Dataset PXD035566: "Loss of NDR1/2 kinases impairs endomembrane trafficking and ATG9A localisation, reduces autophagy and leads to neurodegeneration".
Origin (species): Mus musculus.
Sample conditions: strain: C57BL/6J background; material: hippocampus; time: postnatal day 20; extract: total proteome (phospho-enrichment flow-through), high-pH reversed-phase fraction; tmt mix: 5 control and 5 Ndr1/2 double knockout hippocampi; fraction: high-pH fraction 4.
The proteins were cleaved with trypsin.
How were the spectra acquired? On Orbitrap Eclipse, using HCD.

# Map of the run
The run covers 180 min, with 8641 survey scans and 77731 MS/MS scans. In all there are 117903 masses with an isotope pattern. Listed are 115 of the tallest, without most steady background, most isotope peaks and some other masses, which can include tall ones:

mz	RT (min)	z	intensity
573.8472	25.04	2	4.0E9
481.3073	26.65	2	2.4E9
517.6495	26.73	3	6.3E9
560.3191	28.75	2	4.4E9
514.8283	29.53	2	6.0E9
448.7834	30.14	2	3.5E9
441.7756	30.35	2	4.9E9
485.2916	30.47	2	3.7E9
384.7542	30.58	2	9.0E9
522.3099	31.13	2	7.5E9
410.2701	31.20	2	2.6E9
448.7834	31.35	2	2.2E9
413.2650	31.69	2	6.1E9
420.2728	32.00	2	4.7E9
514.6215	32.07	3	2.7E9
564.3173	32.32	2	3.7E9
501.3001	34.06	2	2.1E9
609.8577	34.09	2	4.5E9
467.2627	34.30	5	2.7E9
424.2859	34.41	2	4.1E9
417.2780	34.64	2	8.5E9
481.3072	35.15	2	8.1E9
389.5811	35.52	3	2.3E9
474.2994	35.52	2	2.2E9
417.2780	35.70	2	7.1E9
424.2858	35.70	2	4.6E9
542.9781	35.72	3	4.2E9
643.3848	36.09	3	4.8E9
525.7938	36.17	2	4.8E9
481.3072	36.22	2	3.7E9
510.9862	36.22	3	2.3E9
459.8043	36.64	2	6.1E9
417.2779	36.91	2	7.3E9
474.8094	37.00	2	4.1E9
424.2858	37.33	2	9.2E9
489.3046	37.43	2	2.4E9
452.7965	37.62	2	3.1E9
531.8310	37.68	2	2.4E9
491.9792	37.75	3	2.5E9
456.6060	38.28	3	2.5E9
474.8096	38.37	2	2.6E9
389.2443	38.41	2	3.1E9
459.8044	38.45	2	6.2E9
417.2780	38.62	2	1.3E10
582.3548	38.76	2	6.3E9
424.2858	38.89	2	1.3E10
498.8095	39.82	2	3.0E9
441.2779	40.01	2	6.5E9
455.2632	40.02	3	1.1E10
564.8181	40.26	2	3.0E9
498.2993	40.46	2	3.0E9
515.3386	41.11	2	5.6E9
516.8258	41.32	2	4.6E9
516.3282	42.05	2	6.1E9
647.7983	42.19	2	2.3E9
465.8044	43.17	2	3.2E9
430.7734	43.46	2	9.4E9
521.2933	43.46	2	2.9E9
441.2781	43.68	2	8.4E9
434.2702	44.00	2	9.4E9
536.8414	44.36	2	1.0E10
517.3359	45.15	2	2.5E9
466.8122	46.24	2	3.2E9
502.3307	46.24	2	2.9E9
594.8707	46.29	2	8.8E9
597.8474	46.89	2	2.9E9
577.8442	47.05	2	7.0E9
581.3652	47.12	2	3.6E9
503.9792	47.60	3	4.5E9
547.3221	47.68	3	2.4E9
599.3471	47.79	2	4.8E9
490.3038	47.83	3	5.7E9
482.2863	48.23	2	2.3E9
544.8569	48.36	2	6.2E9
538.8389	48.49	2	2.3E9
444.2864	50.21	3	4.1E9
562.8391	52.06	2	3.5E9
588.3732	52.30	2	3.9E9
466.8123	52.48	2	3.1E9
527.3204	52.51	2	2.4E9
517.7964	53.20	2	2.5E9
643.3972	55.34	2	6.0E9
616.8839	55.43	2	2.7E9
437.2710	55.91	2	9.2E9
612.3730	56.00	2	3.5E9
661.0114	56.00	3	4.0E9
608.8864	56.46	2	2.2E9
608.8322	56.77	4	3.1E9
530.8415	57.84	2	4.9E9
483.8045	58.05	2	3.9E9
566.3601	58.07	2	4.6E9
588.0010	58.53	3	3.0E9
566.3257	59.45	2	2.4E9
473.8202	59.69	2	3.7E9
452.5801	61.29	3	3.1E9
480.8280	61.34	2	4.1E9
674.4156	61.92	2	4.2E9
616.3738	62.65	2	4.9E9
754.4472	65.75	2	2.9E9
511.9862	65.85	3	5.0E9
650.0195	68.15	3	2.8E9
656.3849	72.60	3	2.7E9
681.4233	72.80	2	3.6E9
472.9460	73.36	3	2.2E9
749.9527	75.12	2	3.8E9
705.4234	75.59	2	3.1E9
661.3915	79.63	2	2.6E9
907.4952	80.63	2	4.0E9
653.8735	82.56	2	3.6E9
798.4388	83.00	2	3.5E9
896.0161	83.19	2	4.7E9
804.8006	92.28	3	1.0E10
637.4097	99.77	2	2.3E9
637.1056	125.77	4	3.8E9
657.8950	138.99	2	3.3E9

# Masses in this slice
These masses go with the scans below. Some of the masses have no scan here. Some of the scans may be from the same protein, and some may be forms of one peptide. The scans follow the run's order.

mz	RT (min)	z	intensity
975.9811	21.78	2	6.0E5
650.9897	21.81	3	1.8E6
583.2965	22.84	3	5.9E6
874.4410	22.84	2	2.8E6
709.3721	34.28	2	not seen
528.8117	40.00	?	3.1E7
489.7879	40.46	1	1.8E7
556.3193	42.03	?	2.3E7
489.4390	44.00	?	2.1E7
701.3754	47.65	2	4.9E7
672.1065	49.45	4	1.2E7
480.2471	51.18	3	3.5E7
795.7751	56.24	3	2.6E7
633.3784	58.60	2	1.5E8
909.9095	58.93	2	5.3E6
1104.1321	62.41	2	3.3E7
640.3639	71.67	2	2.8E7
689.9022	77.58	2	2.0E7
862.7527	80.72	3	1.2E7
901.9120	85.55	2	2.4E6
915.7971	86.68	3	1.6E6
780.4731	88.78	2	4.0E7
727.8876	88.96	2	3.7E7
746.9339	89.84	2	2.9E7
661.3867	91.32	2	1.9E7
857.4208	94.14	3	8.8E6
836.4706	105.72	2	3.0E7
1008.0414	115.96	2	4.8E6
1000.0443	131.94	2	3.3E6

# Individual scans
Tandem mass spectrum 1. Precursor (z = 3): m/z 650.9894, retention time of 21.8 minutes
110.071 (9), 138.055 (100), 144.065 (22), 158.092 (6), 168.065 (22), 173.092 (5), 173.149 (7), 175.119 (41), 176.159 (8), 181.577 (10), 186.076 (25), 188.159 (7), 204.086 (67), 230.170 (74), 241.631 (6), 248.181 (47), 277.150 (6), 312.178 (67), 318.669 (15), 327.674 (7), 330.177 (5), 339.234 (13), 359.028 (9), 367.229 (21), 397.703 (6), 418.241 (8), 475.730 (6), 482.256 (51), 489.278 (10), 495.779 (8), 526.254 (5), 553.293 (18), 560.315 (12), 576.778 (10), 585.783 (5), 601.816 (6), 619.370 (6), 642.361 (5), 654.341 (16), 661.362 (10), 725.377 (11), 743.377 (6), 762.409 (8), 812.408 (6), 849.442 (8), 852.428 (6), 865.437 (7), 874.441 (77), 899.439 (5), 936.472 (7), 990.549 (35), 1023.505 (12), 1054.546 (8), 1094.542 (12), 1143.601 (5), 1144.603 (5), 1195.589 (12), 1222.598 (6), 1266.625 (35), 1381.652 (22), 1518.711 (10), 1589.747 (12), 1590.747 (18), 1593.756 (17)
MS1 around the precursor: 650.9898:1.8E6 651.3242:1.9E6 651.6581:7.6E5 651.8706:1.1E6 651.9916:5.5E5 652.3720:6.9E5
Leading candidate: (+229.16)-HDATASSSTTAAATAR with O-linked sugar of composition HexNAc1 (+203.079 Da) (unlocalised)
Match confidence: high, 90%
Peak labels: 175.12 -> y1+; 418.24 -> y4+; 489.28 -> y5+; 560.32 -> y6+; 661.36 -> y7+; 762.41 -> y8+; 849.44 -> y9+; 936.47 -> y10+; 1023.51 -> y11+; 1094.54 -> y12+; 1195.59 -> y13+; 1266.63 -> y14+; 1381.65 -> y15+; 367.23 -> b1+; 482.26 -> b2+; 241.63 -> b2++; 553.29 -> b3+; 277.15 -> b3++; 654.34 -> b4+; 327.67 -> b4++; 725.38 -> b5+; 812.41 -> b6+; 899.44 -> b7+; 158.09 -> y1-NH3+; 330.18 -> y3-NH3+; 318.67 -> b4-H2O++; 397.70 -> b6-H2O++; 585.78 -> b10-H2O++; 339.23 -> a1+; 138.06 -> oxonium HexNAc fragment; 144.07 -> oxonium HexNAc fragment; 168.07 -> oxonium HexNAc-2H2O; 186.08 -> oxonium HexNAc-H2O; 204.09 -> oxonium HexNAc; 874.44 -> Y0++; 173.09 -> AT internal; 110.07 -> imm H; 230.17 -> whole tag

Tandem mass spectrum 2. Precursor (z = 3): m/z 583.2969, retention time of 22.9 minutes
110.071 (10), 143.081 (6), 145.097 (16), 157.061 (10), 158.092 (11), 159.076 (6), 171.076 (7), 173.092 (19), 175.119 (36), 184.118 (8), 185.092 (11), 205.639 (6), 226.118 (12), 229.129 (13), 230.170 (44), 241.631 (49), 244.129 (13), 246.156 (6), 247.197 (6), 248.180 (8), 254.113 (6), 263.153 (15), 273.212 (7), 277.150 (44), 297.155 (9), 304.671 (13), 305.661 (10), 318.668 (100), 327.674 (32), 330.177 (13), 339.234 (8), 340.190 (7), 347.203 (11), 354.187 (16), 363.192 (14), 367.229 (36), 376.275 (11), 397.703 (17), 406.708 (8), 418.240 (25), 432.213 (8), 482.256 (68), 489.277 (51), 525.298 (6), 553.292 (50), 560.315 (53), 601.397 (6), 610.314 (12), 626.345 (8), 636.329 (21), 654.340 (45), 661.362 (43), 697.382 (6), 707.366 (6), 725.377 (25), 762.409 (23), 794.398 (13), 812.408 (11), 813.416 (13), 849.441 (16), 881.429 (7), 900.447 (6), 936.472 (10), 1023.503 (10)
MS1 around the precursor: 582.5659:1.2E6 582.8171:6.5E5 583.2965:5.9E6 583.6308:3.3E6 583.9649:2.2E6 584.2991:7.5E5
Leading candidate: (+229.16)-HDATASSSTTAAATAR
Match confidence: very high, 99%
Peak labels: 175.12 -> y1+; 246.16 -> y2+; 347.20 -> y3+; 418.24 -> y4+; 489.28 -> y5+; 560.32 -> y6+; 661.36 -> y7+; 762.41 -> y8+; 849.44 -> y9+; 936.47 -> y10+; 1023.50 -> y11+; 367.23 -> b1+; 184.12 -> b1++; 482.26 -> b2+; 241.63 -> b2++; 553.29 -> b3+; 277.15 -> b3++; 654.34 -> b4+; 327.67 -> b4++; 725.38 -> b5+; 363.19 -> b5++; 812.41 -> b6+; 406.71 -> b6++; 158.09 -> y1-NH3+; 229.13 -> y2-NH3+; 330.18 -> y3-NH3+; 636.33 -> b4-H2O+; 318.67 -> b4-H2O++; 707.37 -> b5-H2O+; 354.19 -> b5-H2O++; 794.40 -> b6-H2O+; 397.70 -> b6-H2O++; 881.43 -> b7-H2O+; 339.23 -> a1+; 525.30 -> a3+; 626.35 -> a4+; 697.38 -> a5+; 143.08 -> AA internal; 145.10 -> AT-CO internal; 159.08 -> AS internal; 173.09 -> AT internal; 226.12 -> ATA-H2O internal; 244.13 -> ATA internal; 110.07 -> imm H; 230.17 -> whole tag

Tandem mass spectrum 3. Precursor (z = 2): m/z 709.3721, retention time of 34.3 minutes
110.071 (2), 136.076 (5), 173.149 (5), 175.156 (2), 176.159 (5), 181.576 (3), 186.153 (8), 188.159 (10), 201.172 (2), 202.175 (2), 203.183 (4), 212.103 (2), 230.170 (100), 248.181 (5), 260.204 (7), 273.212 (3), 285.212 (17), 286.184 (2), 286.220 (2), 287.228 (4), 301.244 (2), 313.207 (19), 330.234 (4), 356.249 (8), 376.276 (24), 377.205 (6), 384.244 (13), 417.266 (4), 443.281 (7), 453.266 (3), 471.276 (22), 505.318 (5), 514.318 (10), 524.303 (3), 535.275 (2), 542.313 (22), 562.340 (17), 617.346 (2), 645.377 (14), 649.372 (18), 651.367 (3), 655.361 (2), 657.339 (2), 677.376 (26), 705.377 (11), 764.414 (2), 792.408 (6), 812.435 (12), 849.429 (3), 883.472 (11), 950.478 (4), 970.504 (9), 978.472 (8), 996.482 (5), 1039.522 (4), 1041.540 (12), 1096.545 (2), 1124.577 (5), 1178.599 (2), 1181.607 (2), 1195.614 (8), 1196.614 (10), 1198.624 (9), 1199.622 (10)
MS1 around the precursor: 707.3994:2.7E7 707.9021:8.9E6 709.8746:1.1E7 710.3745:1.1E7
Leading candidate: (+229.16)-M(+15.99)ASAYSGEK(+229.16)
Match confidence: very high, 99%
Peak labels: 376.28 -> y1+; 505.32 -> y2+; 562.34 -> y3+; 649.37 -> y4+; 812.44 -> y5+; 883.47 -> y6+; 970.50 -> y7+; 1041.54 -> y8+; 377.21 -> b1+; 535.28 -> b3+; 384.24 -> b2-CH4SO+; 471.28 -> b3-CH4SO+; 542.31 -> b4-CH4SO+; 705.38 -> b5-CH4SO+; 792.41 -> b6-CH4SO+; 849.43 -> b7-CH4SO+; 978.47 -> b8-CH4SO+; 677.38 -> prec-CH4SO++; 136.08 -> imm Y; 230.17 -> whole tag

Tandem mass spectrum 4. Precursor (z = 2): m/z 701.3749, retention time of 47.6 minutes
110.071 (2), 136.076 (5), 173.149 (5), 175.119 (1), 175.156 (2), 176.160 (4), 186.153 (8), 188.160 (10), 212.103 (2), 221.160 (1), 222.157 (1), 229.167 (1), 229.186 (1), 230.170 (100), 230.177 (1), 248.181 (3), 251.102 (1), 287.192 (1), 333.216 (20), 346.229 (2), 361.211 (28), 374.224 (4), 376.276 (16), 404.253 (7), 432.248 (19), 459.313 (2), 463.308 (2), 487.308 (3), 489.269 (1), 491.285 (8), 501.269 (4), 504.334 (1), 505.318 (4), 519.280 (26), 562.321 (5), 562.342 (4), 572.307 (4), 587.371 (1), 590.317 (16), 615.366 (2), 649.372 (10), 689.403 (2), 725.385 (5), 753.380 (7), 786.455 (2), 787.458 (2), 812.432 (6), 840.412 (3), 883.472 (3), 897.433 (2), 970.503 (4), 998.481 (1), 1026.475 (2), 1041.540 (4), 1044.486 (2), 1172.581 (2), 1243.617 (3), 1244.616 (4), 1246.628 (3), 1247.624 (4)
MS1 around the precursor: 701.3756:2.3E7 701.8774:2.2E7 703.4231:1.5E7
Against scan 3, the neutral mass is about 15.99 Da lighter. Recurring here: scan 3's y1+, y2+, y3+, y4+, y5+, y6+, y7+ and y8+. Moved by the same mass: scan 3's b1+ to 361.21, b3+ to 519.28.
Leading candidate: (+229.16)-MASAYSGEK(+229.16)
Match confidence: very high, 99%
Peak labels: 376.28 -> y1+; 505.32 -> y2+; 562.34 -> y3+; 649.37 -> y4+; 812.43 -> y5+; 883.47 -> y6+; 970.50 -> y7+; 1041.54 -> y8+; 361.21 -> b1+; 432.25 -> b2+; 519.28 -> b3+; 590.32 -> b4+; 753.38 -> b5+; 840.41 -> b6+; 897.43 -> b7+; 1026.48 -> b8+; 487.31 -> y2-H2O+; 501.27 -> b3-H2O+; 572.31 -> b4-H2O+; 333.22 -> a1+; 404.25 -> a2+; 491.29 -> a3+; 562.32 -> a4+; 725.39 -> a5+; 998.48 -> a8+; 251.10 -> YS internal; 136.08 -> imm Y; 230.17 -> whole tag

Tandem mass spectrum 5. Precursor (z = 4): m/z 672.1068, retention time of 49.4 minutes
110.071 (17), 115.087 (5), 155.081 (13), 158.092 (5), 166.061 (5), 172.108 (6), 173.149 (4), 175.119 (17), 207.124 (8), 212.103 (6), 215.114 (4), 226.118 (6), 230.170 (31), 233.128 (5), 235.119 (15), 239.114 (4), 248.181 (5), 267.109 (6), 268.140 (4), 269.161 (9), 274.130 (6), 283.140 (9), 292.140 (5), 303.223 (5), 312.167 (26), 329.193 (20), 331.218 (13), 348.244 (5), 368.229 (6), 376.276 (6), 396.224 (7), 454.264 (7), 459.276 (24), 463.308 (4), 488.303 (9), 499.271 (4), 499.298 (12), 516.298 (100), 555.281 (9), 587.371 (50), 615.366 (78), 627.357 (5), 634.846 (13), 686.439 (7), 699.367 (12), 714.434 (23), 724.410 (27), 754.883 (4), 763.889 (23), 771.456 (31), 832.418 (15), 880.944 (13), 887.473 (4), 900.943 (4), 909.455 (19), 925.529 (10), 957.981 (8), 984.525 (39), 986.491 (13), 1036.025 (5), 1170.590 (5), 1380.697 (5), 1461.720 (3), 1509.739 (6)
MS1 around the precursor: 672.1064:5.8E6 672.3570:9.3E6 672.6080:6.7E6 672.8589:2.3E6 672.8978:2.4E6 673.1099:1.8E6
Leading candidate: (+229.16)-TQGVVGPGPHEEQRPYPQGLPGR
Match confidence: very high, 99%
Peak labels: 175.12 -> y1+; 329.19 -> y3+; 499.30 -> y5+; 627.36 -> y6+; 724.41 -> y7+; 887.47 -> y8+; 984.53 -> y9+; 634.85 -> y11++; 699.37 -> y12++; 763.89 -> y13++; 832.42 -> y14++; 555.28 -> y14+++; 880.94 -> y15++; 909.46 -> y16++; 957.98 -> y17++; 986.49 -> y18++; 1036.03 -> y19++; 331.22 -> b1+; 459.28 -> b2+; 516.30 -> b3+; 615.37 -> b4+; 714.43 -> b5+; 771.46 -> b6+; 925.53 -> b8+; 158.09 -> y1-NH3+; 215.11 -> y2-NH3+; 312.17 -> y3-NH3+; 1380.70 -> y12-NH3+; 1509.74 -> y13-NH3+; 754.88 -> y13-H2O++; 900.94 -> y16-NH3++; 499.27 -> b3-NH3+; 1170.59 -> b20-NH3++; 303.22 -> a1+; 488.30 -> a3+; 587.37 -> a4+; 686.44 -> a5+; 155.08 -> GP internal; 207.12 -> PH-CO internal; 212.10 -> GPG internal; 226.12 -> PQ internal; 235.12 -> PH internal; 239.11 -> HE-CO internal; 267.11 -> HE internal; 283.14 -> PQG internal; 292.14 -> GPH internal; 396.22 -> PQGL internal; 110.07 -> imm H; 230.17 -> whole tag

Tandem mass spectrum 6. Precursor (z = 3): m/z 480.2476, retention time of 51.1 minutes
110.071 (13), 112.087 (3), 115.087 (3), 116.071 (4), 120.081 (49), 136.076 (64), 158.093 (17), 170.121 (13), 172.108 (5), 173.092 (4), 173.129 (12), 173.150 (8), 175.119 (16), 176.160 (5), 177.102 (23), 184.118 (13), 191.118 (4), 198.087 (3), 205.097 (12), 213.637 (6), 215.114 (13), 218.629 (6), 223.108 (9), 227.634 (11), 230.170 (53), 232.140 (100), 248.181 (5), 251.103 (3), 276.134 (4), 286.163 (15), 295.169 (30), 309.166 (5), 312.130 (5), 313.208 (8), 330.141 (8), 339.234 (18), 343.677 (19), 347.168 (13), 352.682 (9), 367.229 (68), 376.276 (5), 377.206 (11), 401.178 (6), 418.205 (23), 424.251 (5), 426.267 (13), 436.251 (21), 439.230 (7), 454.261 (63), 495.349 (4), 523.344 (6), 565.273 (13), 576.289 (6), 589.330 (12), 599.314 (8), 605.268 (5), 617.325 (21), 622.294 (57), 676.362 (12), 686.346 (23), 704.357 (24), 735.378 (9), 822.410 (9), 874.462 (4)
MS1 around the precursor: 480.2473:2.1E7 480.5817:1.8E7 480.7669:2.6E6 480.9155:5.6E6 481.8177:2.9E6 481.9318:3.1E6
Leading candidate: (+229.16)-HSYSLGFADGR
Match confidence: very high, 99%
Peak labels: 175.12 -> y1+; 232.14 -> y2+; 347.17 -> y3+; 418.21 -> y4+; 565.27 -> y5+; 622.29 -> y6+; 735.38 -> y7+; 822.41 -> y8+; 367.23 -> b1+; 184.12 -> b1++; 454.26 -> b2+; 227.63 -> b2++; 617.33 -> b3+; 309.17 -> b3++; 704.36 -> b4+; 352.68 -> b4++; 874.46 -> b6+; 158.09 -> y1-NH3+; 215.11 -> y2-NH3+; 330.14 -> y3-NH3+; 401.18 -> y4-NH3+; 605.27 -> y6-NH3+; 436.25 -> b2-H2O+; 218.63 -> b2-H2O++; 599.31 -> b3-H2O+; 686.35 -> b4-H2O+; 343.68 -> b4-H2O++; 339.23 -> a1+; 426.27 -> a2+; 589.33 -> a3+; 676.36 -> a4+; 177.10 -> GF-CO internal; 205.10 -> GF internal; 223.11 -> SY-CO internal; 251.10 -> SY internal; 276.13 -> GFA internal; 110.07 -> imm H; 112.09 -> imm R-NH3; 120.08 -> imm F; 136.08 -> imm Y; 230.17 -> whole tag

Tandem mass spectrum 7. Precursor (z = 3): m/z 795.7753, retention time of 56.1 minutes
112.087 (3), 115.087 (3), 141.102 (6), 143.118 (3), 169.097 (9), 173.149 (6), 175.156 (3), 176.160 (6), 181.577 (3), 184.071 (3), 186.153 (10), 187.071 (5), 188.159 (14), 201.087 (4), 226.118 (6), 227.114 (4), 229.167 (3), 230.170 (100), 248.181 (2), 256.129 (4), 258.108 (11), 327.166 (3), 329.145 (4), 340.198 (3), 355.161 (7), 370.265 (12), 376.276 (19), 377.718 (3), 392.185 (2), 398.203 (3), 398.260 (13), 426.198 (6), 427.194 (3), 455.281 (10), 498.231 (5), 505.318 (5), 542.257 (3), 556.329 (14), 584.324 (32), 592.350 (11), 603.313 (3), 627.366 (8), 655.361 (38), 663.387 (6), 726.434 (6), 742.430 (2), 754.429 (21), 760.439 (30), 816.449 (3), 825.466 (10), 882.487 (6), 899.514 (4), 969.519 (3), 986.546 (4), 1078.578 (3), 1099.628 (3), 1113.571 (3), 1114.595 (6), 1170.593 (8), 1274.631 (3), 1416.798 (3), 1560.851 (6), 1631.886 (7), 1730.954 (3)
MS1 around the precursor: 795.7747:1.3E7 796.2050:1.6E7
Leading candidate: (+229.16)-PAGEAVAGSGSGVLSRPASEK(+229.16)
Match confidence: very high, 99%
Peak labels: 376.28 -> y1+; 505.32 -> y2+; 592.35 -> y3+; 663.39 -> y4+; 760.44 -> y5+; 1416.80 -> y12+; 1560.85 -> y14+; 1631.89 -> y15+; 816.45 -> y15++; 1730.95 -> y16+; 398.26 -> b2+; 455.28 -> b3+; 584.32 -> b4+; 655.36 -> b5+; 754.43 -> b6+; 825.47 -> b7+; 882.49 -> b8+; 969.52 -> b9+; 1113.57 -> b11+; 1170.59 -> b12+; 742.43 -> y5-H2O+; 899.51 -> y6-NH3+; 986.55 -> y7-NH3+; 1099.63 -> y8-NH3+; 370.27 -> a2+; 556.33 -> a4+; 627.37 -> a5+; 726.43 -> a6+; 141.10 -> PA-CO internal; 169.10 -> PA internal; 187.07 -> GE internal; 201.09 -> EA internal; 256.13 -> PAS internal; 258.11 -> AGE internal; 329.15 -> AGEA internal; 112.09 -> imm R-NH3; 230.17 -> whole tag

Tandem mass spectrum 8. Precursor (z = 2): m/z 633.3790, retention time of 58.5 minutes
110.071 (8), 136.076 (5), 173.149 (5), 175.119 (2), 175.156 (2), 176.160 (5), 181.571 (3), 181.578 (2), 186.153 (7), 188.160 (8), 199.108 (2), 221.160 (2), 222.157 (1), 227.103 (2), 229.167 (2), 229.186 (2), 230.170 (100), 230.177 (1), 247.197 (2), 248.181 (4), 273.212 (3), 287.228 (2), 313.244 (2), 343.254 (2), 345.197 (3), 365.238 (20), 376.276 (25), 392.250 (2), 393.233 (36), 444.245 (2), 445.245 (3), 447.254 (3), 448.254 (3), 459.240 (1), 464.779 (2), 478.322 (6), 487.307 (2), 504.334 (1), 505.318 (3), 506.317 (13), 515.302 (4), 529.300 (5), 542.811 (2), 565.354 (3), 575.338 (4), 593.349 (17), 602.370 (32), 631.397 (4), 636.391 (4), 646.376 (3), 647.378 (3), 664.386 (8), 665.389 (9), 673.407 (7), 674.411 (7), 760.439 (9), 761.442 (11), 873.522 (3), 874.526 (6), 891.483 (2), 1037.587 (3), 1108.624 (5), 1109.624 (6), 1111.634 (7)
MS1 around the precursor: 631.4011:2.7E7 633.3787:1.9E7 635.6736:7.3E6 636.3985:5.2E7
Leading candidate: (+229.16)-YISAPEK(+229.16)
Match confidence: very high, 99%
Peak labels: 376.28 -> y1+; 505.32 -> y2+; 602.37 -> y3+; 673.41 -> y4+; 760.44 -> y5+; 873.52 -> y6+; 393.23 -> b1+; 506.32 -> b2+; 593.35 -> b3+; 664.39 -> b4+; 761.44 -> b5+; 487.31 -> y2-H2O+; 575.34 -> b3-H2O+; 646.38 -> b4-H2O+; 365.24 -> a1+; 478.32 -> a2+; 565.35 -> a3+; 636.39 -> a4+; 199.11 -> PE-CO internal; 227.10 -> PE internal; 136.08 -> imm Y; 230.17 -> whole tag

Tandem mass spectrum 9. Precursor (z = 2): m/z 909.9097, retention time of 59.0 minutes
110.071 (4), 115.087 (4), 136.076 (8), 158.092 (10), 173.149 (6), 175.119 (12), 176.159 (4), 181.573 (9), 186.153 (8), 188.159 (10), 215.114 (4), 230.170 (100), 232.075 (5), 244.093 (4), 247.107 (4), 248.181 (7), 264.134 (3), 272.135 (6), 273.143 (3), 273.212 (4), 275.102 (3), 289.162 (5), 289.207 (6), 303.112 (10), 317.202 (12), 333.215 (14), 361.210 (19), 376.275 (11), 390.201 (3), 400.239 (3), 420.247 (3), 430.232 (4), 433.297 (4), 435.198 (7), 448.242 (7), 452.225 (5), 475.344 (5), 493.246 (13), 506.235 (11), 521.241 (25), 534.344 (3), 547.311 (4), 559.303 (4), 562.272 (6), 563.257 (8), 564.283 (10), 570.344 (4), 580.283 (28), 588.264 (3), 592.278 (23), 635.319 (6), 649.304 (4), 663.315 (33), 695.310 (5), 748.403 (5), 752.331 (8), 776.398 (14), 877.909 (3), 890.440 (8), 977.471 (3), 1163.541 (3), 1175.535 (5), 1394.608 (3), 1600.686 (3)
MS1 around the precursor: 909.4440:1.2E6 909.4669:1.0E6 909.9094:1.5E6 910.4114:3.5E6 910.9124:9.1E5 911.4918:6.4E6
Leading candidate: (+229.16)-MC(+57.02)AALNSM(+15.99)DQYGGR
Match confidence: very high, 99%
Peak labels: 175.12 -> y1+; 289.16 -> y3+; 452.23 -> y4+; 580.28 -> y5+; 695.31 -> y6+; 361.21 -> b1+; 521.24 -> b2+; 592.28 -> b3+; 663.32 -> b4+; 776.40 -> b5+; 890.44 -> b6+; 977.47 -> b7+; 158.09 -> y1-NH3+; 215.11 -> y2-NH3+; 272.14 -> y3-NH3+; 435.20 -> y4-NH3+; 563.26 -> y5-NH3+; 1163.54 -> y11-CH4SO+; 1394.61 -> y13-CH4SO+; 1175.54 -> b9-CH4SO+; 333.22 -> a1+; 493.25 -> a2+; 564.28 -> a3+; 635.32 -> a4+; 748.40 -> a5+; 877.91 -> prec-CH4SO++; 232.08 -> C(+57.02)A internal; 244.09 -> DQ internal; 303.11 -> C(+57.02)AA internal; 136.08 -> imm Y; 230.17 -> whole tag

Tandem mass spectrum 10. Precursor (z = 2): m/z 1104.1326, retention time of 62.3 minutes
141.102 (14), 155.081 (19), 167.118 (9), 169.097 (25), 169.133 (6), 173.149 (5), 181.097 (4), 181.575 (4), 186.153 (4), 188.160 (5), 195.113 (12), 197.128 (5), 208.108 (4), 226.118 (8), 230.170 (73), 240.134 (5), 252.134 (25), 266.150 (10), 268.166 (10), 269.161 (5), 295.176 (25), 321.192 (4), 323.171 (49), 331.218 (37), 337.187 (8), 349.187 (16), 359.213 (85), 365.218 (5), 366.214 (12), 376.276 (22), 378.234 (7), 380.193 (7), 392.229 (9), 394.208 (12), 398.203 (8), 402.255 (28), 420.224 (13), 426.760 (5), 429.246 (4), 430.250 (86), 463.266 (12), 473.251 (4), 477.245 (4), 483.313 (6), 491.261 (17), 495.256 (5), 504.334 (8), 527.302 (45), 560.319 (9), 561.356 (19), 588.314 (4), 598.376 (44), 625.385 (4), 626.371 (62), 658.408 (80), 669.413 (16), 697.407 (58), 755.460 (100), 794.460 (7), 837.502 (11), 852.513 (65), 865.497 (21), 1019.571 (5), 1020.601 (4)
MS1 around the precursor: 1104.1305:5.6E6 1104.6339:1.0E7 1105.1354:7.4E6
Leading candidate: (+229.16)-EAPVAPAPGPAPAPPPGQK(+229.16)
Match confidence: very high, 99%
Peak labels: 376.28 -> y1+; 504.33 -> y2+; 561.36 -> y3+; 658.41 -> y4+; 755.46 -> y5+; 852.51 -> y6+; 1020.60 -> y8+; 359.21 -> b1+; 430.25 -> b2+; 527.30 -> b3+; 626.37 -> b4+; 697.41 -> b5+; 794.46 -> b6+; 865.50 -> b7+; 1019.57 -> b9+; 331.22 -> a1+; 402.26 -> a2+; 598.38 -> a4+; 669.41 -> a5+; 837.50 -> a7+; 141.10 -> AP-CO internal; 155.08 -> PG internal; 167.12 -> PP-CO internal; 169.10 -> AP internal; 169.13 -> PV-CO internal; 195.11 -> PP internal; 197.13 -> PV internal; 226.12 -> APG internal; 240.13 -> APA internal; 252.13 -> PGP internal; 266.15 -> PAP internal; 268.17 -> APV internal; 323.17 -> PAPG internal; 337.19 -> APAP internal; 349.19 -> PPPG internal; 365.22 -> PVAP internal; 380.19 -> PPGQ internal; 420.22 -> PAPGP internal; 477.25 -> PPPGQ internal; 491.26 -> PAPGPA internal; 230.17 -> whole tag

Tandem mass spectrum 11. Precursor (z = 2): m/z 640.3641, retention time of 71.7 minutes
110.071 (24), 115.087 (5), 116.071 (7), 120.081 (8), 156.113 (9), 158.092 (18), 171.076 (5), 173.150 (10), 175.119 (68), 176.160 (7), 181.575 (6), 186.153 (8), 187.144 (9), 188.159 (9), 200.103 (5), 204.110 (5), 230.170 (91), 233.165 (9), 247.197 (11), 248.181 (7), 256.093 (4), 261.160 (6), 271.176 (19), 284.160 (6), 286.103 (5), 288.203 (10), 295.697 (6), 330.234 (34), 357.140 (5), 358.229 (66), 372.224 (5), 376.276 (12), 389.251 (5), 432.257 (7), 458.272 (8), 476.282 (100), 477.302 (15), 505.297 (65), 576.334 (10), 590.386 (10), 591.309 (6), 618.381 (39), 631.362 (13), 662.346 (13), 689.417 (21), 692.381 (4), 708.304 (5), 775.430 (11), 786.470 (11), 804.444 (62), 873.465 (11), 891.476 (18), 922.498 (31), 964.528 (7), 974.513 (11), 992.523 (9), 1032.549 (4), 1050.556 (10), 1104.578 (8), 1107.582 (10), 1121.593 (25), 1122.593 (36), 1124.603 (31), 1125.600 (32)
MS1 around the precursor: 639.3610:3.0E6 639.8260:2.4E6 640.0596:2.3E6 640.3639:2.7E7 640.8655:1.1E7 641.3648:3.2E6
Leading candidate: (+229.16)-QFIADSTLR
Match confidence: very high, 99%
Peak labels: 175.12 -> y1+; 288.20 -> y2+; 389.25 -> y3+; 476.28 -> y4+; 591.31 -> y5+; 662.35 -> y6+; 775.43 -> y7+; 922.50 -> y8+; 358.23 -> b1+; 505.30 -> b2+; 618.38 -> b3+; 689.42 -> b4+; 804.44 -> b5+; 891.48 -> b6+; 992.52 -> b7+; 158.09 -> y1-NH3+; 271.18 -> y2-NH3+; 372.22 -> y3-NH3+; 458.27 -> y4-H2O+; 873.47 -> b6-H2O+; 974.51 -> b7-H2O+; 330.23 -> a1+; 477.30 -> a2+; 590.39 -> a3+; 964.53 -> a7+; 631.36 -> prec-H2O++; 233.17 -> FI-CO internal; 261.16 -> FI internal; 120.08 -> imm F; 230.17 -> whole tag

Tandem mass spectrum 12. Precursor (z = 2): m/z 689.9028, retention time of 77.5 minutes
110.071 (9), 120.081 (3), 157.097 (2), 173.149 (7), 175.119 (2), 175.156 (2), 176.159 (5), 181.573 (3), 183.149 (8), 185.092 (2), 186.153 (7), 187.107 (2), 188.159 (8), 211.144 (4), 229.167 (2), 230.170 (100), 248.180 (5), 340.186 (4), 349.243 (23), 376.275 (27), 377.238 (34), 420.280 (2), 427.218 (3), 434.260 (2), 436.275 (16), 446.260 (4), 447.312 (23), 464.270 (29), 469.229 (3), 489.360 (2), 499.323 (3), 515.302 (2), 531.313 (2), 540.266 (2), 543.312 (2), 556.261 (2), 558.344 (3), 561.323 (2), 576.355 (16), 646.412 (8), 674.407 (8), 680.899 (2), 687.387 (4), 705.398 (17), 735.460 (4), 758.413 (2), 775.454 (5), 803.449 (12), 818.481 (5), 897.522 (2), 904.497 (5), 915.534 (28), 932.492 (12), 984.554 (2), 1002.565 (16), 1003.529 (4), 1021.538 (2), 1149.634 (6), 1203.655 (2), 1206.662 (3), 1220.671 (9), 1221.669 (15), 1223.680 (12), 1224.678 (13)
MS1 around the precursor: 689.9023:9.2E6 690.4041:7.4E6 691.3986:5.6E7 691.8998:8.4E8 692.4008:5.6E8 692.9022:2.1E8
Leading candidate: (+229.16)-FSPIEEAK(+229.16)
Match confidence: very high, 99%
Peak labels: 376.28 -> y1+; 447.31 -> y2+; 576.36 -> y3+; 705.40 -> y4+; 818.48 -> y5+; 915.53 -> y6+; 1002.57 -> y7+; 377.24 -> b1+; 464.27 -> b2+; 561.32 -> b3+; 674.41 -> b4+; 803.45 -> b5+; 932.49 -> b6+; 1003.53 -> b7+; 558.34 -> y3-H2O+; 687.39 -> y4-H2O+; 897.52 -> y6-H2O+; 984.55 -> y7-H2O+; 446.26 -> b2-H2O+; 543.31 -> b3-H2O+; 349.24 -> a1+; 436.28 -> a2+; 646.41 -> a4+; 775.45 -> a5+; 904.50 -> a6+; 680.90 -> prec-H2O++; 157.10 -> SP-CO internal; 183.15 -> PI-CO internal; 185.09 -> SP internal; 211.14 -> PI internal; 340.19 -> PIE internal; 427.22 -> SPIE internal; 469.23 -> PIEE internal; 540.27 -> PIEEA internal; 120.08 -> imm F; 230.17 -> whole tag

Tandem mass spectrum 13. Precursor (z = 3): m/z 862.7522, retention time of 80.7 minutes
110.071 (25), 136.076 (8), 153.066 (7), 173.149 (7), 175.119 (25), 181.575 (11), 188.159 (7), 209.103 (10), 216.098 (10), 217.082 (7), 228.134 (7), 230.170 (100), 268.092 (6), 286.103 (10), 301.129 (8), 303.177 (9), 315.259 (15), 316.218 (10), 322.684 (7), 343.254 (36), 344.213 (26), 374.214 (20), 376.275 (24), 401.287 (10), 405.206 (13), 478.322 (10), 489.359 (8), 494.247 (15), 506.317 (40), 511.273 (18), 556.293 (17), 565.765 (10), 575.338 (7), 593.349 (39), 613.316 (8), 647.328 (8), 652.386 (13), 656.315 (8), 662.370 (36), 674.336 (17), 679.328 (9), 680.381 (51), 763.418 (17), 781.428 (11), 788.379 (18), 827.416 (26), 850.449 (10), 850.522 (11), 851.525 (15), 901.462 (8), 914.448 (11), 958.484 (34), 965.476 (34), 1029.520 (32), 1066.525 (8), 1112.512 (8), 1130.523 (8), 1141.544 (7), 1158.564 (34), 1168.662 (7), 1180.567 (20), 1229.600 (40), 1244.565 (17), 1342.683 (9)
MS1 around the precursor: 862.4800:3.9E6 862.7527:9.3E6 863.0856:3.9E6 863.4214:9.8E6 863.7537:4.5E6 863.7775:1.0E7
Leading candidate: (+229.16)-LYSSM(+15.99)SDTNLAEAGLNYHAQR
Match confidence: very high, 99%
Peak labels: 175.12 -> y1+; 303.18 -> y2+; 374.21 -> y3+; 511.27 -> y4+; 674.34 -> y5+; 788.38 -> y6+; 901.46 -> y7+; 958.48 -> y8+; 1029.52 -> y9+; 1158.56 -> y10+; 1229.60 -> y11+; 1342.68 -> y12+; 343.25 -> b1+; 506.32 -> b2+; 593.35 -> b3+; 680.38 -> b4+; 827.42 -> b5+; 914.45 -> b6+; 1130.52 -> b8+; 1244.57 -> b9+; 494.25 -> y4-NH3+; 1141.54 -> y10-NH3+; 575.34 -> b3-H2O+; 662.37 -> b4-H2O+; 763.42 -> b5-CH4SO+; 850.45 -> b6-CH4SO+; 965.48 -> b7-CH4SO+; 1066.53 -> b8-CH4SO+; 1112.51 -> b8-H2O+; 1180.57 -> b9-CH4SO+; 315.26 -> a1+; 478.32 -> a2+; 652.39 -> a4+; 209.10 -> HA internal; 216.10 -> TN internal; 217.08 -> DT internal; 228.13 -> NL internal; 301.13 -> YH internal; 110.07 -> imm H; 136.08 -> imm Y; 230.17 -> whole tag

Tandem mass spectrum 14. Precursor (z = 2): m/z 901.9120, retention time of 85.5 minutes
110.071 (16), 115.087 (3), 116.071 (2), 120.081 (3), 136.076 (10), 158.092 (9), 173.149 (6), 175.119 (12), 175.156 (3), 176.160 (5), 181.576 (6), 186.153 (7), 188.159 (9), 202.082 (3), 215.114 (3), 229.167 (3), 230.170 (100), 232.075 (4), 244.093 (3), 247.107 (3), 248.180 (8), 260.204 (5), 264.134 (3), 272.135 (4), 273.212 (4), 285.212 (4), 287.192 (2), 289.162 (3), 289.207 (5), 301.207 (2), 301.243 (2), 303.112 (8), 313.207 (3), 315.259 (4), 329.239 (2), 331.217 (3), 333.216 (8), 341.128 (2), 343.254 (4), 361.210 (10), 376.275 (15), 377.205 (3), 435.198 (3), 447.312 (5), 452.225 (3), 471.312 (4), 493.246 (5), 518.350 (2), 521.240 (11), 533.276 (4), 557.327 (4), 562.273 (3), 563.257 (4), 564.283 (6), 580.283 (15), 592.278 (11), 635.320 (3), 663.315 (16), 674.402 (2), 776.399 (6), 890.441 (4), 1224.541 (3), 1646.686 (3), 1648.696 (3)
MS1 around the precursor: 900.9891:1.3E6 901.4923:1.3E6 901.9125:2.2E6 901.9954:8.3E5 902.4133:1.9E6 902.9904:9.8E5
Compared with scan 9, the neutral mass is about 16.00 Da lighter. The peaks in common include that scan's b3+, b4+, b5+, b6+, y1+, y3+, y4+ and y5+.
Leading candidate: (+229.16)-MC(+57.02)AALNSMDQYGGR
Match confidence: very high, 99%
Peak labels: 175.12 -> y1+; 289.16 -> y3+; 452.23 -> y4+; 580.28 -> y5+; 361.21 -> b1+; 521.24 -> b2+; 592.28 -> b3+; 663.32 -> b4+; 776.40 -> b5+; 890.44 -> b6+; 158.09 -> y1-NH3+; 215.11 -> y2-NH3+; 272.14 -> y3-NH3+; 435.20 -> y4-NH3+; 563.26 -> y5-NH3+; 333.22 -> a1+; 493.25 -> a2+; 564.28 -> a3+; 635.32 -> a4+; 303.11 -> C(+57.02)AA internal; 136.08 -> imm Y; 230.17 -> whole tag

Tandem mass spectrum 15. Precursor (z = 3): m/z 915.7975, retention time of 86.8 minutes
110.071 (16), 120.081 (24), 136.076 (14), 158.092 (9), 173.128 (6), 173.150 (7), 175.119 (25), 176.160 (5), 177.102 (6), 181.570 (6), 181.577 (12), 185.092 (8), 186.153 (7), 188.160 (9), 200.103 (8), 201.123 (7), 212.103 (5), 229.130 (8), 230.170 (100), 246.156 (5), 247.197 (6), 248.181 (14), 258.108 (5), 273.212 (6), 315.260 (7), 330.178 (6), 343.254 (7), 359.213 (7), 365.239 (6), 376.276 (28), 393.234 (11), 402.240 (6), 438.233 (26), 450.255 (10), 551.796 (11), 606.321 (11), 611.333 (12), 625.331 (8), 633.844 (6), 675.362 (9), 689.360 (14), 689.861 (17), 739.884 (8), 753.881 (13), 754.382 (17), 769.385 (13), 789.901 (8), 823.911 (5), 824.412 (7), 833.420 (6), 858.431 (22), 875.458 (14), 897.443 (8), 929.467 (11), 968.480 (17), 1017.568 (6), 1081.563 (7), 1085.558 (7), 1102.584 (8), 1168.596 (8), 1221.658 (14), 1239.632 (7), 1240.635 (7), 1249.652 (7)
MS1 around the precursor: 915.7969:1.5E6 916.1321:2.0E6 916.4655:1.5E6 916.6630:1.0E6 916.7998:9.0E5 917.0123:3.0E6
Leading candidate: (+229.16)-YGPRGDAVGFQEASLAQYSATTAR
Match confidence: very high, 99%
Peak labels: 175.12 -> y1+; 246.16 -> y2+; 606.32 -> y6+; 769.39 -> y7+; 897.44 -> y8+; 968.48 -> y9+; 1081.56 -> y10+; 1168.60 -> y11+; 1239.63 -> y12+; 393.23 -> b1+; 450.26 -> b2+; 875.46 -> b6+; 438.23 -> b6++; 1102.58 -> b9+; 551.80 -> b9++; 1249.65 -> b10+; 625.33 -> b10++; 689.36 -> b11++; 753.88 -> b12++; 158.09 -> y1-NH3+; 229.13 -> y2-NH3+; 330.18 -> y3-NH3+; 858.43 -> b6-NH3+; 929.47 -> b7-NH3+; 1085.56 -> b9-NH3+; 823.91 -> b14-H2O++; 365.24 -> a1+; 1221.66 -> a10+; 173.13 -> SL-CO internal; 200.10 -> AQ internal; 201.12 -> SL internal; 258.11 -> QE internal; 120.08 -> imm F; 136.08 -> imm Y; 230.17 -> whole tag; 689.86 -> b11++ M+1; 754.38 -> b12++ M+1; 824.41 -> b14-H2O++ M+1; 1240.64 -> y12+ M+1

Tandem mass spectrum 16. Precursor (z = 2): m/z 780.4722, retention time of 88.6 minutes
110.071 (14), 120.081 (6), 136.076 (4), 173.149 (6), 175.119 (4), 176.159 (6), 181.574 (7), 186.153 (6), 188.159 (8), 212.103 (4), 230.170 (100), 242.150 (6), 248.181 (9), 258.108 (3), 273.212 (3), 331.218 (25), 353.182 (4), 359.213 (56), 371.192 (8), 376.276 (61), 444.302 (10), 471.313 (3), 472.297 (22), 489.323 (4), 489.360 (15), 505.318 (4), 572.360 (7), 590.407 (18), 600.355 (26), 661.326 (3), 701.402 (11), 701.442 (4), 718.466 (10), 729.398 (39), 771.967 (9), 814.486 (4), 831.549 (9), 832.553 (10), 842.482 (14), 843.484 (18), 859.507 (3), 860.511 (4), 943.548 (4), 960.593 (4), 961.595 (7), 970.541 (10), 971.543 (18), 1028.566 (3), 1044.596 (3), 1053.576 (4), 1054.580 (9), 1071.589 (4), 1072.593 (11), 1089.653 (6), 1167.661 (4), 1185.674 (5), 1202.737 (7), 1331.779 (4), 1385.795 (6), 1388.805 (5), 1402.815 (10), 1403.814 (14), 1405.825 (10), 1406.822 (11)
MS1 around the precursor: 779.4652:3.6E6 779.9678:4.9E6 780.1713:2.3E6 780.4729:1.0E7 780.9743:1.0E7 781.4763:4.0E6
Leading candidate: (+229.16)-ELQELQTIK(+229.16)
Match confidence: very high, 99%
Peak labels: 376.28 -> y1+; 489.36 -> y2+; 590.41 -> y3+; 718.47 -> y4+; 831.55 -> y5+; 960.59 -> y6+; 359.21 -> b1+; 472.30 -> b2+; 600.36 -> b3+; 729.40 -> b4+; 842.48 -> b5+; 970.54 -> b6+; 1071.59 -> b7+; 701.44 -> y4-NH3+; 1053.58 -> b7-H2O+; 331.22 -> a1+; 444.30 -> a2+; 572.36 -> a3+; 701.40 -> a4+; 814.49 -> a5+; 771.97 -> prec-NH3++; 242.15 -> LQ internal; 258.11 -> QE internal; 353.18 -> LQE-H2O internal; 371.19 -> LQE internal; 230.17 -> whole tag

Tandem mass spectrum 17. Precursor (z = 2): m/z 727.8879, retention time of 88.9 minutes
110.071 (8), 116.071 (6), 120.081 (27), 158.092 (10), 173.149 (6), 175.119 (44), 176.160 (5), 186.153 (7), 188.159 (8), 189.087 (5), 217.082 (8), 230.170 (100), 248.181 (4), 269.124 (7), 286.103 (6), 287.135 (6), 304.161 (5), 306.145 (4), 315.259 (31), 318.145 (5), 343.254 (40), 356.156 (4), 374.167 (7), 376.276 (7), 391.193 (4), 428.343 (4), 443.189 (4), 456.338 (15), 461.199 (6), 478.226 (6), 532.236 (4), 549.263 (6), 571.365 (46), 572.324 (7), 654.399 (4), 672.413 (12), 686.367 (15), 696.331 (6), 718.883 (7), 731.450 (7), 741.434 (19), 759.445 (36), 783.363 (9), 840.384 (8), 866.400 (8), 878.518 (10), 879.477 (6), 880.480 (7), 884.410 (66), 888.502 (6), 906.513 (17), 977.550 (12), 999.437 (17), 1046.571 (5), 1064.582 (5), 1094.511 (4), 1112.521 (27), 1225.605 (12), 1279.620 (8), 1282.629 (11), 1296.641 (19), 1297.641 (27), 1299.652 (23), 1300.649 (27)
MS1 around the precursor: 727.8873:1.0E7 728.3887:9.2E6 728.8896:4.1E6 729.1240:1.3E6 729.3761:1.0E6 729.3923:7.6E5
Leading candidate: (+229.16)-LLDTSFASSER
Match confidence: very high, 99%
Peak labels: 175.12 -> y1+; 304.16 -> y2+; 391.19 -> y3+; 478.23 -> y4+; 549.26 -> y5+; 696.33 -> y6+; 783.36 -> y7+; 884.41 -> y8+; 999.44 -> y9+; 1112.52 -> y10+; 343.25 -> b1+; 456.34 -> b2+; 571.37 -> b3+; 672.41 -> b4+; 759.45 -> b5+; 906.51 -> b6+; 977.55 -> b7+; 1064.58 -> b8+; 158.09 -> y1-NH3+; 287.14 -> y2-NH3+; 374.17 -> y3-NH3+; 461.20 -> y4-NH3+; 532.24 -> y5-NH3+; 866.40 -> y8-H2O+; 1094.51 -> y10-H2O+; 654.40 -> b4-H2O+; 741.43 -> b5-H2O+; 888.50 -> b6-H2O+; 1046.57 -> b8-H2O+; 315.26 -> a1+; 428.34 -> a2+; 731.45 -> a5+; 878.52 -> a6+; 718.88 -> prec-H2O++; 189.09 -> TS internal; 217.08 -> DT internal; 306.15 -> SFA internal; 120.08 -> imm F; 230.17 -> whole tag

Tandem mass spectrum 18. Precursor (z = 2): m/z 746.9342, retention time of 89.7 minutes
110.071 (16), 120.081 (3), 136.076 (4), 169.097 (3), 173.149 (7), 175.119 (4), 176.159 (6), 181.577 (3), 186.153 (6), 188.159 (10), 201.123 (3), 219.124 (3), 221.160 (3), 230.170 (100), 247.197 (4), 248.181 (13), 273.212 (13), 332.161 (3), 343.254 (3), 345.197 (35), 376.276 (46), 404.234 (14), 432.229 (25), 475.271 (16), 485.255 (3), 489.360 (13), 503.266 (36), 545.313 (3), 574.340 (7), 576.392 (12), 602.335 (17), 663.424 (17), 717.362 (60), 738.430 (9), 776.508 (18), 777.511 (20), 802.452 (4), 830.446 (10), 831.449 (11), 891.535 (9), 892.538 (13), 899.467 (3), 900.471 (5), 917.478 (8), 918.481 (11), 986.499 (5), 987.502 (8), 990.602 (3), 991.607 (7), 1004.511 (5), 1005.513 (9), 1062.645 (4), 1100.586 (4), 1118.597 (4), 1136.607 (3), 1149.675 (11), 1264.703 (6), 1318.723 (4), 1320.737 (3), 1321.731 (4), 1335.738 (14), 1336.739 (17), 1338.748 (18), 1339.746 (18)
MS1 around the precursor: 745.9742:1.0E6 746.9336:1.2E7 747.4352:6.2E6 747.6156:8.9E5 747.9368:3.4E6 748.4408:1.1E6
Leading candidate: (+229.16)-DSAVDLSSLK(+229.16)
Match confidence: very high, 99%
Peak labels: 376.28 -> y1+; 489.36 -> y2+; 576.39 -> y3+; 663.42 -> y4+; 776.51 -> y5+; 891.54 -> y6+; 990.60 -> y7+; 345.20 -> b1+; 432.23 -> b2+; 503.27 -> b3+; 602.34 -> b4+; 717.36 -> b5+; 830.45 -> b6+; 917.48 -> b7+; 1004.51 -> b8+; 485.26 -> b3-H2O+; 899.47 -> b7-H2O+; 986.50 -> b8-H2O+; 404.23 -> a2+; 475.27 -> a3+; 574.34 -> a4+; 802.45 -> a6+; 201.12 -> LS internal; 230.17 -> whole tag

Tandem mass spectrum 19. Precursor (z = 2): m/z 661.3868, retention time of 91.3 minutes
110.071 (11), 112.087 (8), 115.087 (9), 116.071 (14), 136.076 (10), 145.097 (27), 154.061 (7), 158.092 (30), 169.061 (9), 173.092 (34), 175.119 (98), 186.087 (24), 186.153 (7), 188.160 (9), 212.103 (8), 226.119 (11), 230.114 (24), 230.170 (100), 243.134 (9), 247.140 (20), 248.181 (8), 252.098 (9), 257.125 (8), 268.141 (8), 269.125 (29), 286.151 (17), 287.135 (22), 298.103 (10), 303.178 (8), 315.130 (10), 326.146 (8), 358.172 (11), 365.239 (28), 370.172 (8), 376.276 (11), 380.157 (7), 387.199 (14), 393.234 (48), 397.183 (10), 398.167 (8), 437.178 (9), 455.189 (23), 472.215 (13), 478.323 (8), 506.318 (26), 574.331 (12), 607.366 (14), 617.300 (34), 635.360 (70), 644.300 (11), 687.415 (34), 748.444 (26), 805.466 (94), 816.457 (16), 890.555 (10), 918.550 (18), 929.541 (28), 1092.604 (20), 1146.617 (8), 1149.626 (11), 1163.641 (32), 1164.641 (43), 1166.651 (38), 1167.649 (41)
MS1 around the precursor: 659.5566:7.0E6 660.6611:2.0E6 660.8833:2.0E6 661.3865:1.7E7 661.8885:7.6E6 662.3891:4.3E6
Leading candidate: (+229.16)-YLELGITQR
Match confidence: very high, 99%
Peak labels: 175.12 -> y1+; 303.18 -> y2+; 574.33 -> y5+; 687.42 -> y6+; 816.46 -> y7+; 929.54 -> y8+; 393.23 -> b1+; 506.32 -> b2+; 635.36 -> b3+; 748.44 -> b4+; 805.47 -> b5+; 918.55 -> b6+; 158.09 -> y1-NH3+; 286.15 -> y2-NH3+; 387.20 -> y3-NH3+; 365.24 -> a1+; 478.32 -> a2+; 607.37 -> a3+; 890.56 -> a6+; 212.10 -> TQ-H2O internal; 230.11 -> TQ internal; 243.13 -> LE internal; 112.09 -> imm R-NH3; 136.08 -> imm Y; 230.17 -> whole tag

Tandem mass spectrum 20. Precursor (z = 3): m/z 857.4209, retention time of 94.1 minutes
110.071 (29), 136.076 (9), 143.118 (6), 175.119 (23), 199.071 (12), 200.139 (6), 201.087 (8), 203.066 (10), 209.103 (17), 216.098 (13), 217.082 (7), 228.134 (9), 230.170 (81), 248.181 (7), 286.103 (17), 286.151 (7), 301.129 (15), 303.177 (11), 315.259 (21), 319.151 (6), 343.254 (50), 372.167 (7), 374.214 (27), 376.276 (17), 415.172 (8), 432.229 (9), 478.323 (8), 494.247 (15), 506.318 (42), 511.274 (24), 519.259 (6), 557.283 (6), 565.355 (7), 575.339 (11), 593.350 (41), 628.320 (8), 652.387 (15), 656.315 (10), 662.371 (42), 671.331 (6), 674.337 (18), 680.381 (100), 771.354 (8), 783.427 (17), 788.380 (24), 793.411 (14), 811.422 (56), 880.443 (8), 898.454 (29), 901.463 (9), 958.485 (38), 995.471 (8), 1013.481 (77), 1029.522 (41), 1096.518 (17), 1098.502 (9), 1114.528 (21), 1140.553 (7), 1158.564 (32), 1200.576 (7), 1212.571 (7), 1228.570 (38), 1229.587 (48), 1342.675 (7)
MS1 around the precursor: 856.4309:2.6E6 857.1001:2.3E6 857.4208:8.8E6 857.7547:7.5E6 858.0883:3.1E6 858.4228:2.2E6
Relative to scan 13, this peptide measures about 15.99 Da lighter. Shared peaks include scan 13's y4+, y5+, y6+, y7+, y8+, y9+, y10+ and y12+. Shifted by that mass: scan 13's b5+ to 811.42, b6+ to 898.45, b8+ to 1114.53, b9+ to 1228.57.
Leading candidate: (+229.16)-LYSSMSDTNLAEAGLNYHAQR
Match confidence: very high, 99%
Peak labels: 175.12 -> y1+; 303.18 -> y2+; 374.21 -> y3+; 511.27 -> y4+; 674.34 -> y5+; 788.38 -> y6+; 901.46 -> y7+; 958.49 -> y8+; 1029.52 -> y9+; 1158.56 -> y10+; 1342.68 -> y12+; 343.25 -> b1+; 506.32 -> b2+; 593.35 -> b3+; 680.38 -> b4+; 811.42 -> b5+; 898.45 -> b6+; 1013.48 -> b7+; 1114.53 -> b8+; 1228.57 -> b9+; 286.15 -> y2-NH3+; 494.25 -> y4-NH3+; 771.35 -> y6-NH3+; 1140.55 -> y10-H2O+; 1212.57 -> y11-NH3+; 575.34 -> b3-H2O+; 662.37 -> b4-H2O+; 793.41 -> b5-H2O+; 880.44 -> b6-H2O+; 995.47 -> b7-H2O+; 1096.52 -> b8-H2O+; 315.26 -> a1+; 478.32 -> a2+; 565.36 -> a3+; 652.39 -> a4+; 783.43 -> a5+; 1200.58 -> a9+; 199.07 -> DT-H2O internal; 200.14 -> NL-CO internal; 201.09 -> AE internal; 203.07 -> SD internal; 209.10 -> HA internal; 216.10 -> TN internal; 217.08 -> DT internal; 228.13 -> NL internal; 301.13 -> YH internal; 372.17 -> YHA internal; 415.17 -> NYH internal; 110.07 -> imm H; 136.08 -> imm Y; 230.17 -> whole tag

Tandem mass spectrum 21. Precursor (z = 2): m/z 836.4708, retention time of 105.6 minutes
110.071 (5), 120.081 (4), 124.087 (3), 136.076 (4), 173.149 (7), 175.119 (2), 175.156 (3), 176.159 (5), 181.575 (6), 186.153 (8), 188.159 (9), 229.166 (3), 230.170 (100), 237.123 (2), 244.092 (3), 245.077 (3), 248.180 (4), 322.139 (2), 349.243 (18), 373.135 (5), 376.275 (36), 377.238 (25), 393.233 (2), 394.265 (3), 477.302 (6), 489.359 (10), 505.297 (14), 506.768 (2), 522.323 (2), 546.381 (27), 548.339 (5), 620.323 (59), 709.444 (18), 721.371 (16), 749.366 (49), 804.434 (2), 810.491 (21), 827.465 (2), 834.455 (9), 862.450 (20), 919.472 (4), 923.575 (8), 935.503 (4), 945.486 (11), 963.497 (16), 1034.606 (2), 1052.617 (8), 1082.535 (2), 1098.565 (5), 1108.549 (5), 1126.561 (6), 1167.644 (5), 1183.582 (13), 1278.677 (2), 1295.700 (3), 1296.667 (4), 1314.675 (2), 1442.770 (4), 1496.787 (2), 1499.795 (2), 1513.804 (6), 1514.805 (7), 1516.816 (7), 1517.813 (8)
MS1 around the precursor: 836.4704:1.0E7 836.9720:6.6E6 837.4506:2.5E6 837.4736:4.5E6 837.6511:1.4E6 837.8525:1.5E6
Leading candidate: (+229.16)-FQDEITYGLK(+229.16)
Match confidence: very high, 99%
Peak labels: 376.28 -> y1+; 489.36 -> y2+; 546.38 -> y3+; 709.44 -> y4+; 810.49 -> y5+; 923.58 -> y6+; 1052.62 -> y7+; 1167.64 -> y8+; 1295.70 -> y9+; 377.24 -> b1+; 505.30 -> b2+; 620.32 -> b3+; 749.37 -> b4+; 862.45 -> b5+; 963.50 -> b6+; 1126.56 -> b7+; 1183.58 -> b8+; 1296.67 -> b9+; 1034.61 -> y7-H2O+; 945.49 -> b6-H2O+; 1108.55 -> b7-H2O+; 349.24 -> a1+; 477.30 -> a2+; 721.37 -> a4+; 834.46 -> a5+; 935.50 -> a6+; 1098.57 -> a7+; 827.47 -> prec-H2O++; 244.09 -> QD internal; 245.08 -> DE internal; 322.14 -> TYG internal; 373.14 -> QDE internal; 120.08 -> imm F; 136.08 -> imm Y; 230.17 -> whole tag

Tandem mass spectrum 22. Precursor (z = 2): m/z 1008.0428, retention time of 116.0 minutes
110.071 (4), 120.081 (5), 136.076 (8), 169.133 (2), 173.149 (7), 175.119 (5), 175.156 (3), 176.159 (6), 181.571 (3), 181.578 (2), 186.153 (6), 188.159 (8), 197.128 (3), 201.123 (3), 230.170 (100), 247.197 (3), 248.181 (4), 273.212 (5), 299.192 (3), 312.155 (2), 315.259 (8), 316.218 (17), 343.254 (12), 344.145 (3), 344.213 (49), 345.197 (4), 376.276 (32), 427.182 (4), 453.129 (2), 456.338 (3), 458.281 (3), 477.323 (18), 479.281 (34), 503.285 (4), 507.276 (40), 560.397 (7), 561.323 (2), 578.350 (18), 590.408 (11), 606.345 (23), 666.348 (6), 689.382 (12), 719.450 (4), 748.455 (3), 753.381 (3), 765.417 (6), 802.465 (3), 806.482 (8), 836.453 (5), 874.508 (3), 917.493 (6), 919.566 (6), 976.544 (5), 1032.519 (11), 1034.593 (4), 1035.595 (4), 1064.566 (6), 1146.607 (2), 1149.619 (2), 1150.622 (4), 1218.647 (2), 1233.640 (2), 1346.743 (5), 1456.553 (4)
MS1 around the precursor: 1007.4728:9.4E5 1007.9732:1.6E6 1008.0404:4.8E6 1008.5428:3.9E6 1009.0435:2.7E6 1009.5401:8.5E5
Leading candidate: (+229.16)-NYVM(+15.99)IDDISELTK(+229.16)
Match confidence: very high, 99%
Peak labels: 376.28 -> y1+; 477.32 -> y2+; 590.41 -> y3+; 719.45 -> y4+; 806.48 -> y5+; 919.57 -> y6+; 1034.59 -> y7+; 1149.62 -> y8+; 344.21 -> b1+; 507.28 -> b2+; 606.35 -> b3+; 753.38 -> b4+; 689.38 -> b4-CH4SO+; 802.47 -> b5-CH4SO+; 917.49 -> b6-CH4SO+; 1032.52 -> b7-CH4SO+; 316.22 -> a1+; 479.28 -> a2+; 578.35 -> a3+; 201.12 -> IS internal; 344.15 -> IDD internal; 136.08 -> imm Y; 230.17 -> whole tag; 1035.60 -> y7+ M+1

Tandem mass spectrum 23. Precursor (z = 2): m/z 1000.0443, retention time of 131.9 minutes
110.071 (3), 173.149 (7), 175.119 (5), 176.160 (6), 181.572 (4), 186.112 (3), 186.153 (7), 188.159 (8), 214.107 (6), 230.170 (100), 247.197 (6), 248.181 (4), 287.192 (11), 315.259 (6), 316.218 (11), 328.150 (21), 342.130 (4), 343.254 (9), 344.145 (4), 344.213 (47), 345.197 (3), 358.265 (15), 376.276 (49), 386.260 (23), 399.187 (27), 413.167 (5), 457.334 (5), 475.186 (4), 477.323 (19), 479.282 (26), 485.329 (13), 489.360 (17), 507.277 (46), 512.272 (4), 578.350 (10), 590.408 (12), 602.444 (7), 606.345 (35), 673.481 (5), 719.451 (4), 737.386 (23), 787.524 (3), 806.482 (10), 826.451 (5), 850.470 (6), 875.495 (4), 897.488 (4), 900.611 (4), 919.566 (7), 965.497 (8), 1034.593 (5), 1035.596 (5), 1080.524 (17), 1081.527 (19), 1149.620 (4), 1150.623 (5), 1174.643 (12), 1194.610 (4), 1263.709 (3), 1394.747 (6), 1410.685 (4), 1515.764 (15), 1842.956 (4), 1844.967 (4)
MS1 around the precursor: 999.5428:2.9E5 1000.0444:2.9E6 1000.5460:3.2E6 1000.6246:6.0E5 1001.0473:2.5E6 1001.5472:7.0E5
Against scan 22, the neutral mass is about 16.00 Da lighter. Shared peaks include scan 22's y1+, y2+, y3+, y4+, y5+, y6+, y7+ and y8+. Moved by the same mass: scan 22's b4+ to 737.39.
Leading candidate: (+229.16)-NYVMIDDISELTK(+229.16)
Match confidence: very high, 99%
Peak labels: 376.28 -> y1+; 477.32 -> y2+; 590.41 -> y3+; 719.45 -> y4+; 806.48 -> y5+; 919.57 -> y6+; 1034.59 -> y7+; 1149.62 -> y8+; 344.21 -> b1+; 507.28 -> b2+; 606.35 -> b3+; 737.39 -> b4+; 850.47 -> b5+; 965.50 -> b6+; 1080.52 -> b7+; 358.27 -> y1-H2O+; 316.22 -> a1+; 479.28 -> a2+; 578.35 -> a3+; 344.15 -> IDD internal; 475.19 -> MIDD internal; 230.17 -> whole tag; 1035.60 -> y7+ M+1; 1081.53 -> b7+ M+1; 1150.62 -> y8+ M+1

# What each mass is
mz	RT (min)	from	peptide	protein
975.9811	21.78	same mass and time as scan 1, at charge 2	(+229.16)-HDATASSSTTAAATAR with O-linked sugar of composition HexNAc1 (+203.079 Da); the site is not settled	Bsn
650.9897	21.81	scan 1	(+229.16)-HDATASSSTTAAATAR with O-linked sugar of composition HexNAc1 (+203.079 Da) (unlocalised)	Bsn
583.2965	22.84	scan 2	(+229.16)-HDATASSSTTAAATAR	Bsn
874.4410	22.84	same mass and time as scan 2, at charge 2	(+229.16)-HDATASSSTTAAATAR	Bsn
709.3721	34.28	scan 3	(+229.16)-M(+15.99)ASAYSGEK(+229.16)	Bsn
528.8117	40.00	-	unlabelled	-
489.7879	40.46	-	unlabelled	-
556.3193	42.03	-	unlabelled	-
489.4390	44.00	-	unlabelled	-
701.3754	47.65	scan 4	(+229.16)-MASAYSGEK(+229.16)	Bsn
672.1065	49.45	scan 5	(+229.16)-TQGVVGPGPHEEQRPYPQGLPGR	Bsn
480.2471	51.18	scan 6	(+229.16)-HSYSLGFADGR	Bsn
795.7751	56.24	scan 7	(+229.16)-PAGEAVAGSGSGVLSRPASEK(+229.16)	Bsn
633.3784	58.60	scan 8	(+229.16)-YISAPEK(+229.16)	Bsn
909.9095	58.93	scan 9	(+229.16)-MC(+57.02)AALNSM(+15.99)DQYGGR	Bsn
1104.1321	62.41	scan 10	(+229.16)-EAPVAPAPGPAPAPPPGQK(+229.16)	Bsn
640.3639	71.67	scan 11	(+229.16)-QFIADSTLR	Bsn
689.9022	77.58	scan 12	(+229.16)-FSPIEEAK(+229.16)	Bsn
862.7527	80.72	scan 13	(+229.16)-LYSSM(+15.99)SDTNLAEAGLNYHAQR	Bsn
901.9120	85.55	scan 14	(+229.16)-MC(+57.02)AALNSMDQYGGR	Bsn
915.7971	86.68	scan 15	(+229.16)-YGPRGDAVGFQEASLAQYSATTAR	Bsn
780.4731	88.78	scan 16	(+229.16)-ELQELQTIK(+229.16)	Bsn
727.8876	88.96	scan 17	(+229.16)-LLDTSFASSER	Bsn
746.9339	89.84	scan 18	(+229.16)-DSAVDLSSLK(+229.16)	Bsn
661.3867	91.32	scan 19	(+229.16)-YLELGITQR	Bsn
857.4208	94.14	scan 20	(+229.16)-LYSSMSDTNLAEAGLNYHAQR	Bsn
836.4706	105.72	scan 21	(+229.16)-FQDEITYGLK(+229.16)	Bsn
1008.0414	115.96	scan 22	(+229.16)-NYVM(+15.99)IDDISELTK(+229.16)	Bsn
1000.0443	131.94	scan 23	(+229.16)-NYVMIDDISELTK(+229.16)	Bsn

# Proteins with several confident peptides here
- Scans 1, 2, 3, 4, 5, 6, 7, 8, 9, 10, 11, 12, 13, 14, 15, 16, 17, 18, 19, 20, 21, 22 and 23: 18 peptides of Protein bassoon (Bsn, O88737). These scans cover residues 1962-2005, 2016-2036, 2078-2101, 2106-2119, 2325-2364, 2423-2431, 2653-2668, 2712-2718, 2815-2825, 2836-2844, 2987-2995, 3239-3251, 3381-3388, 3413-3422 and 3455-3463 of its 3942 residues.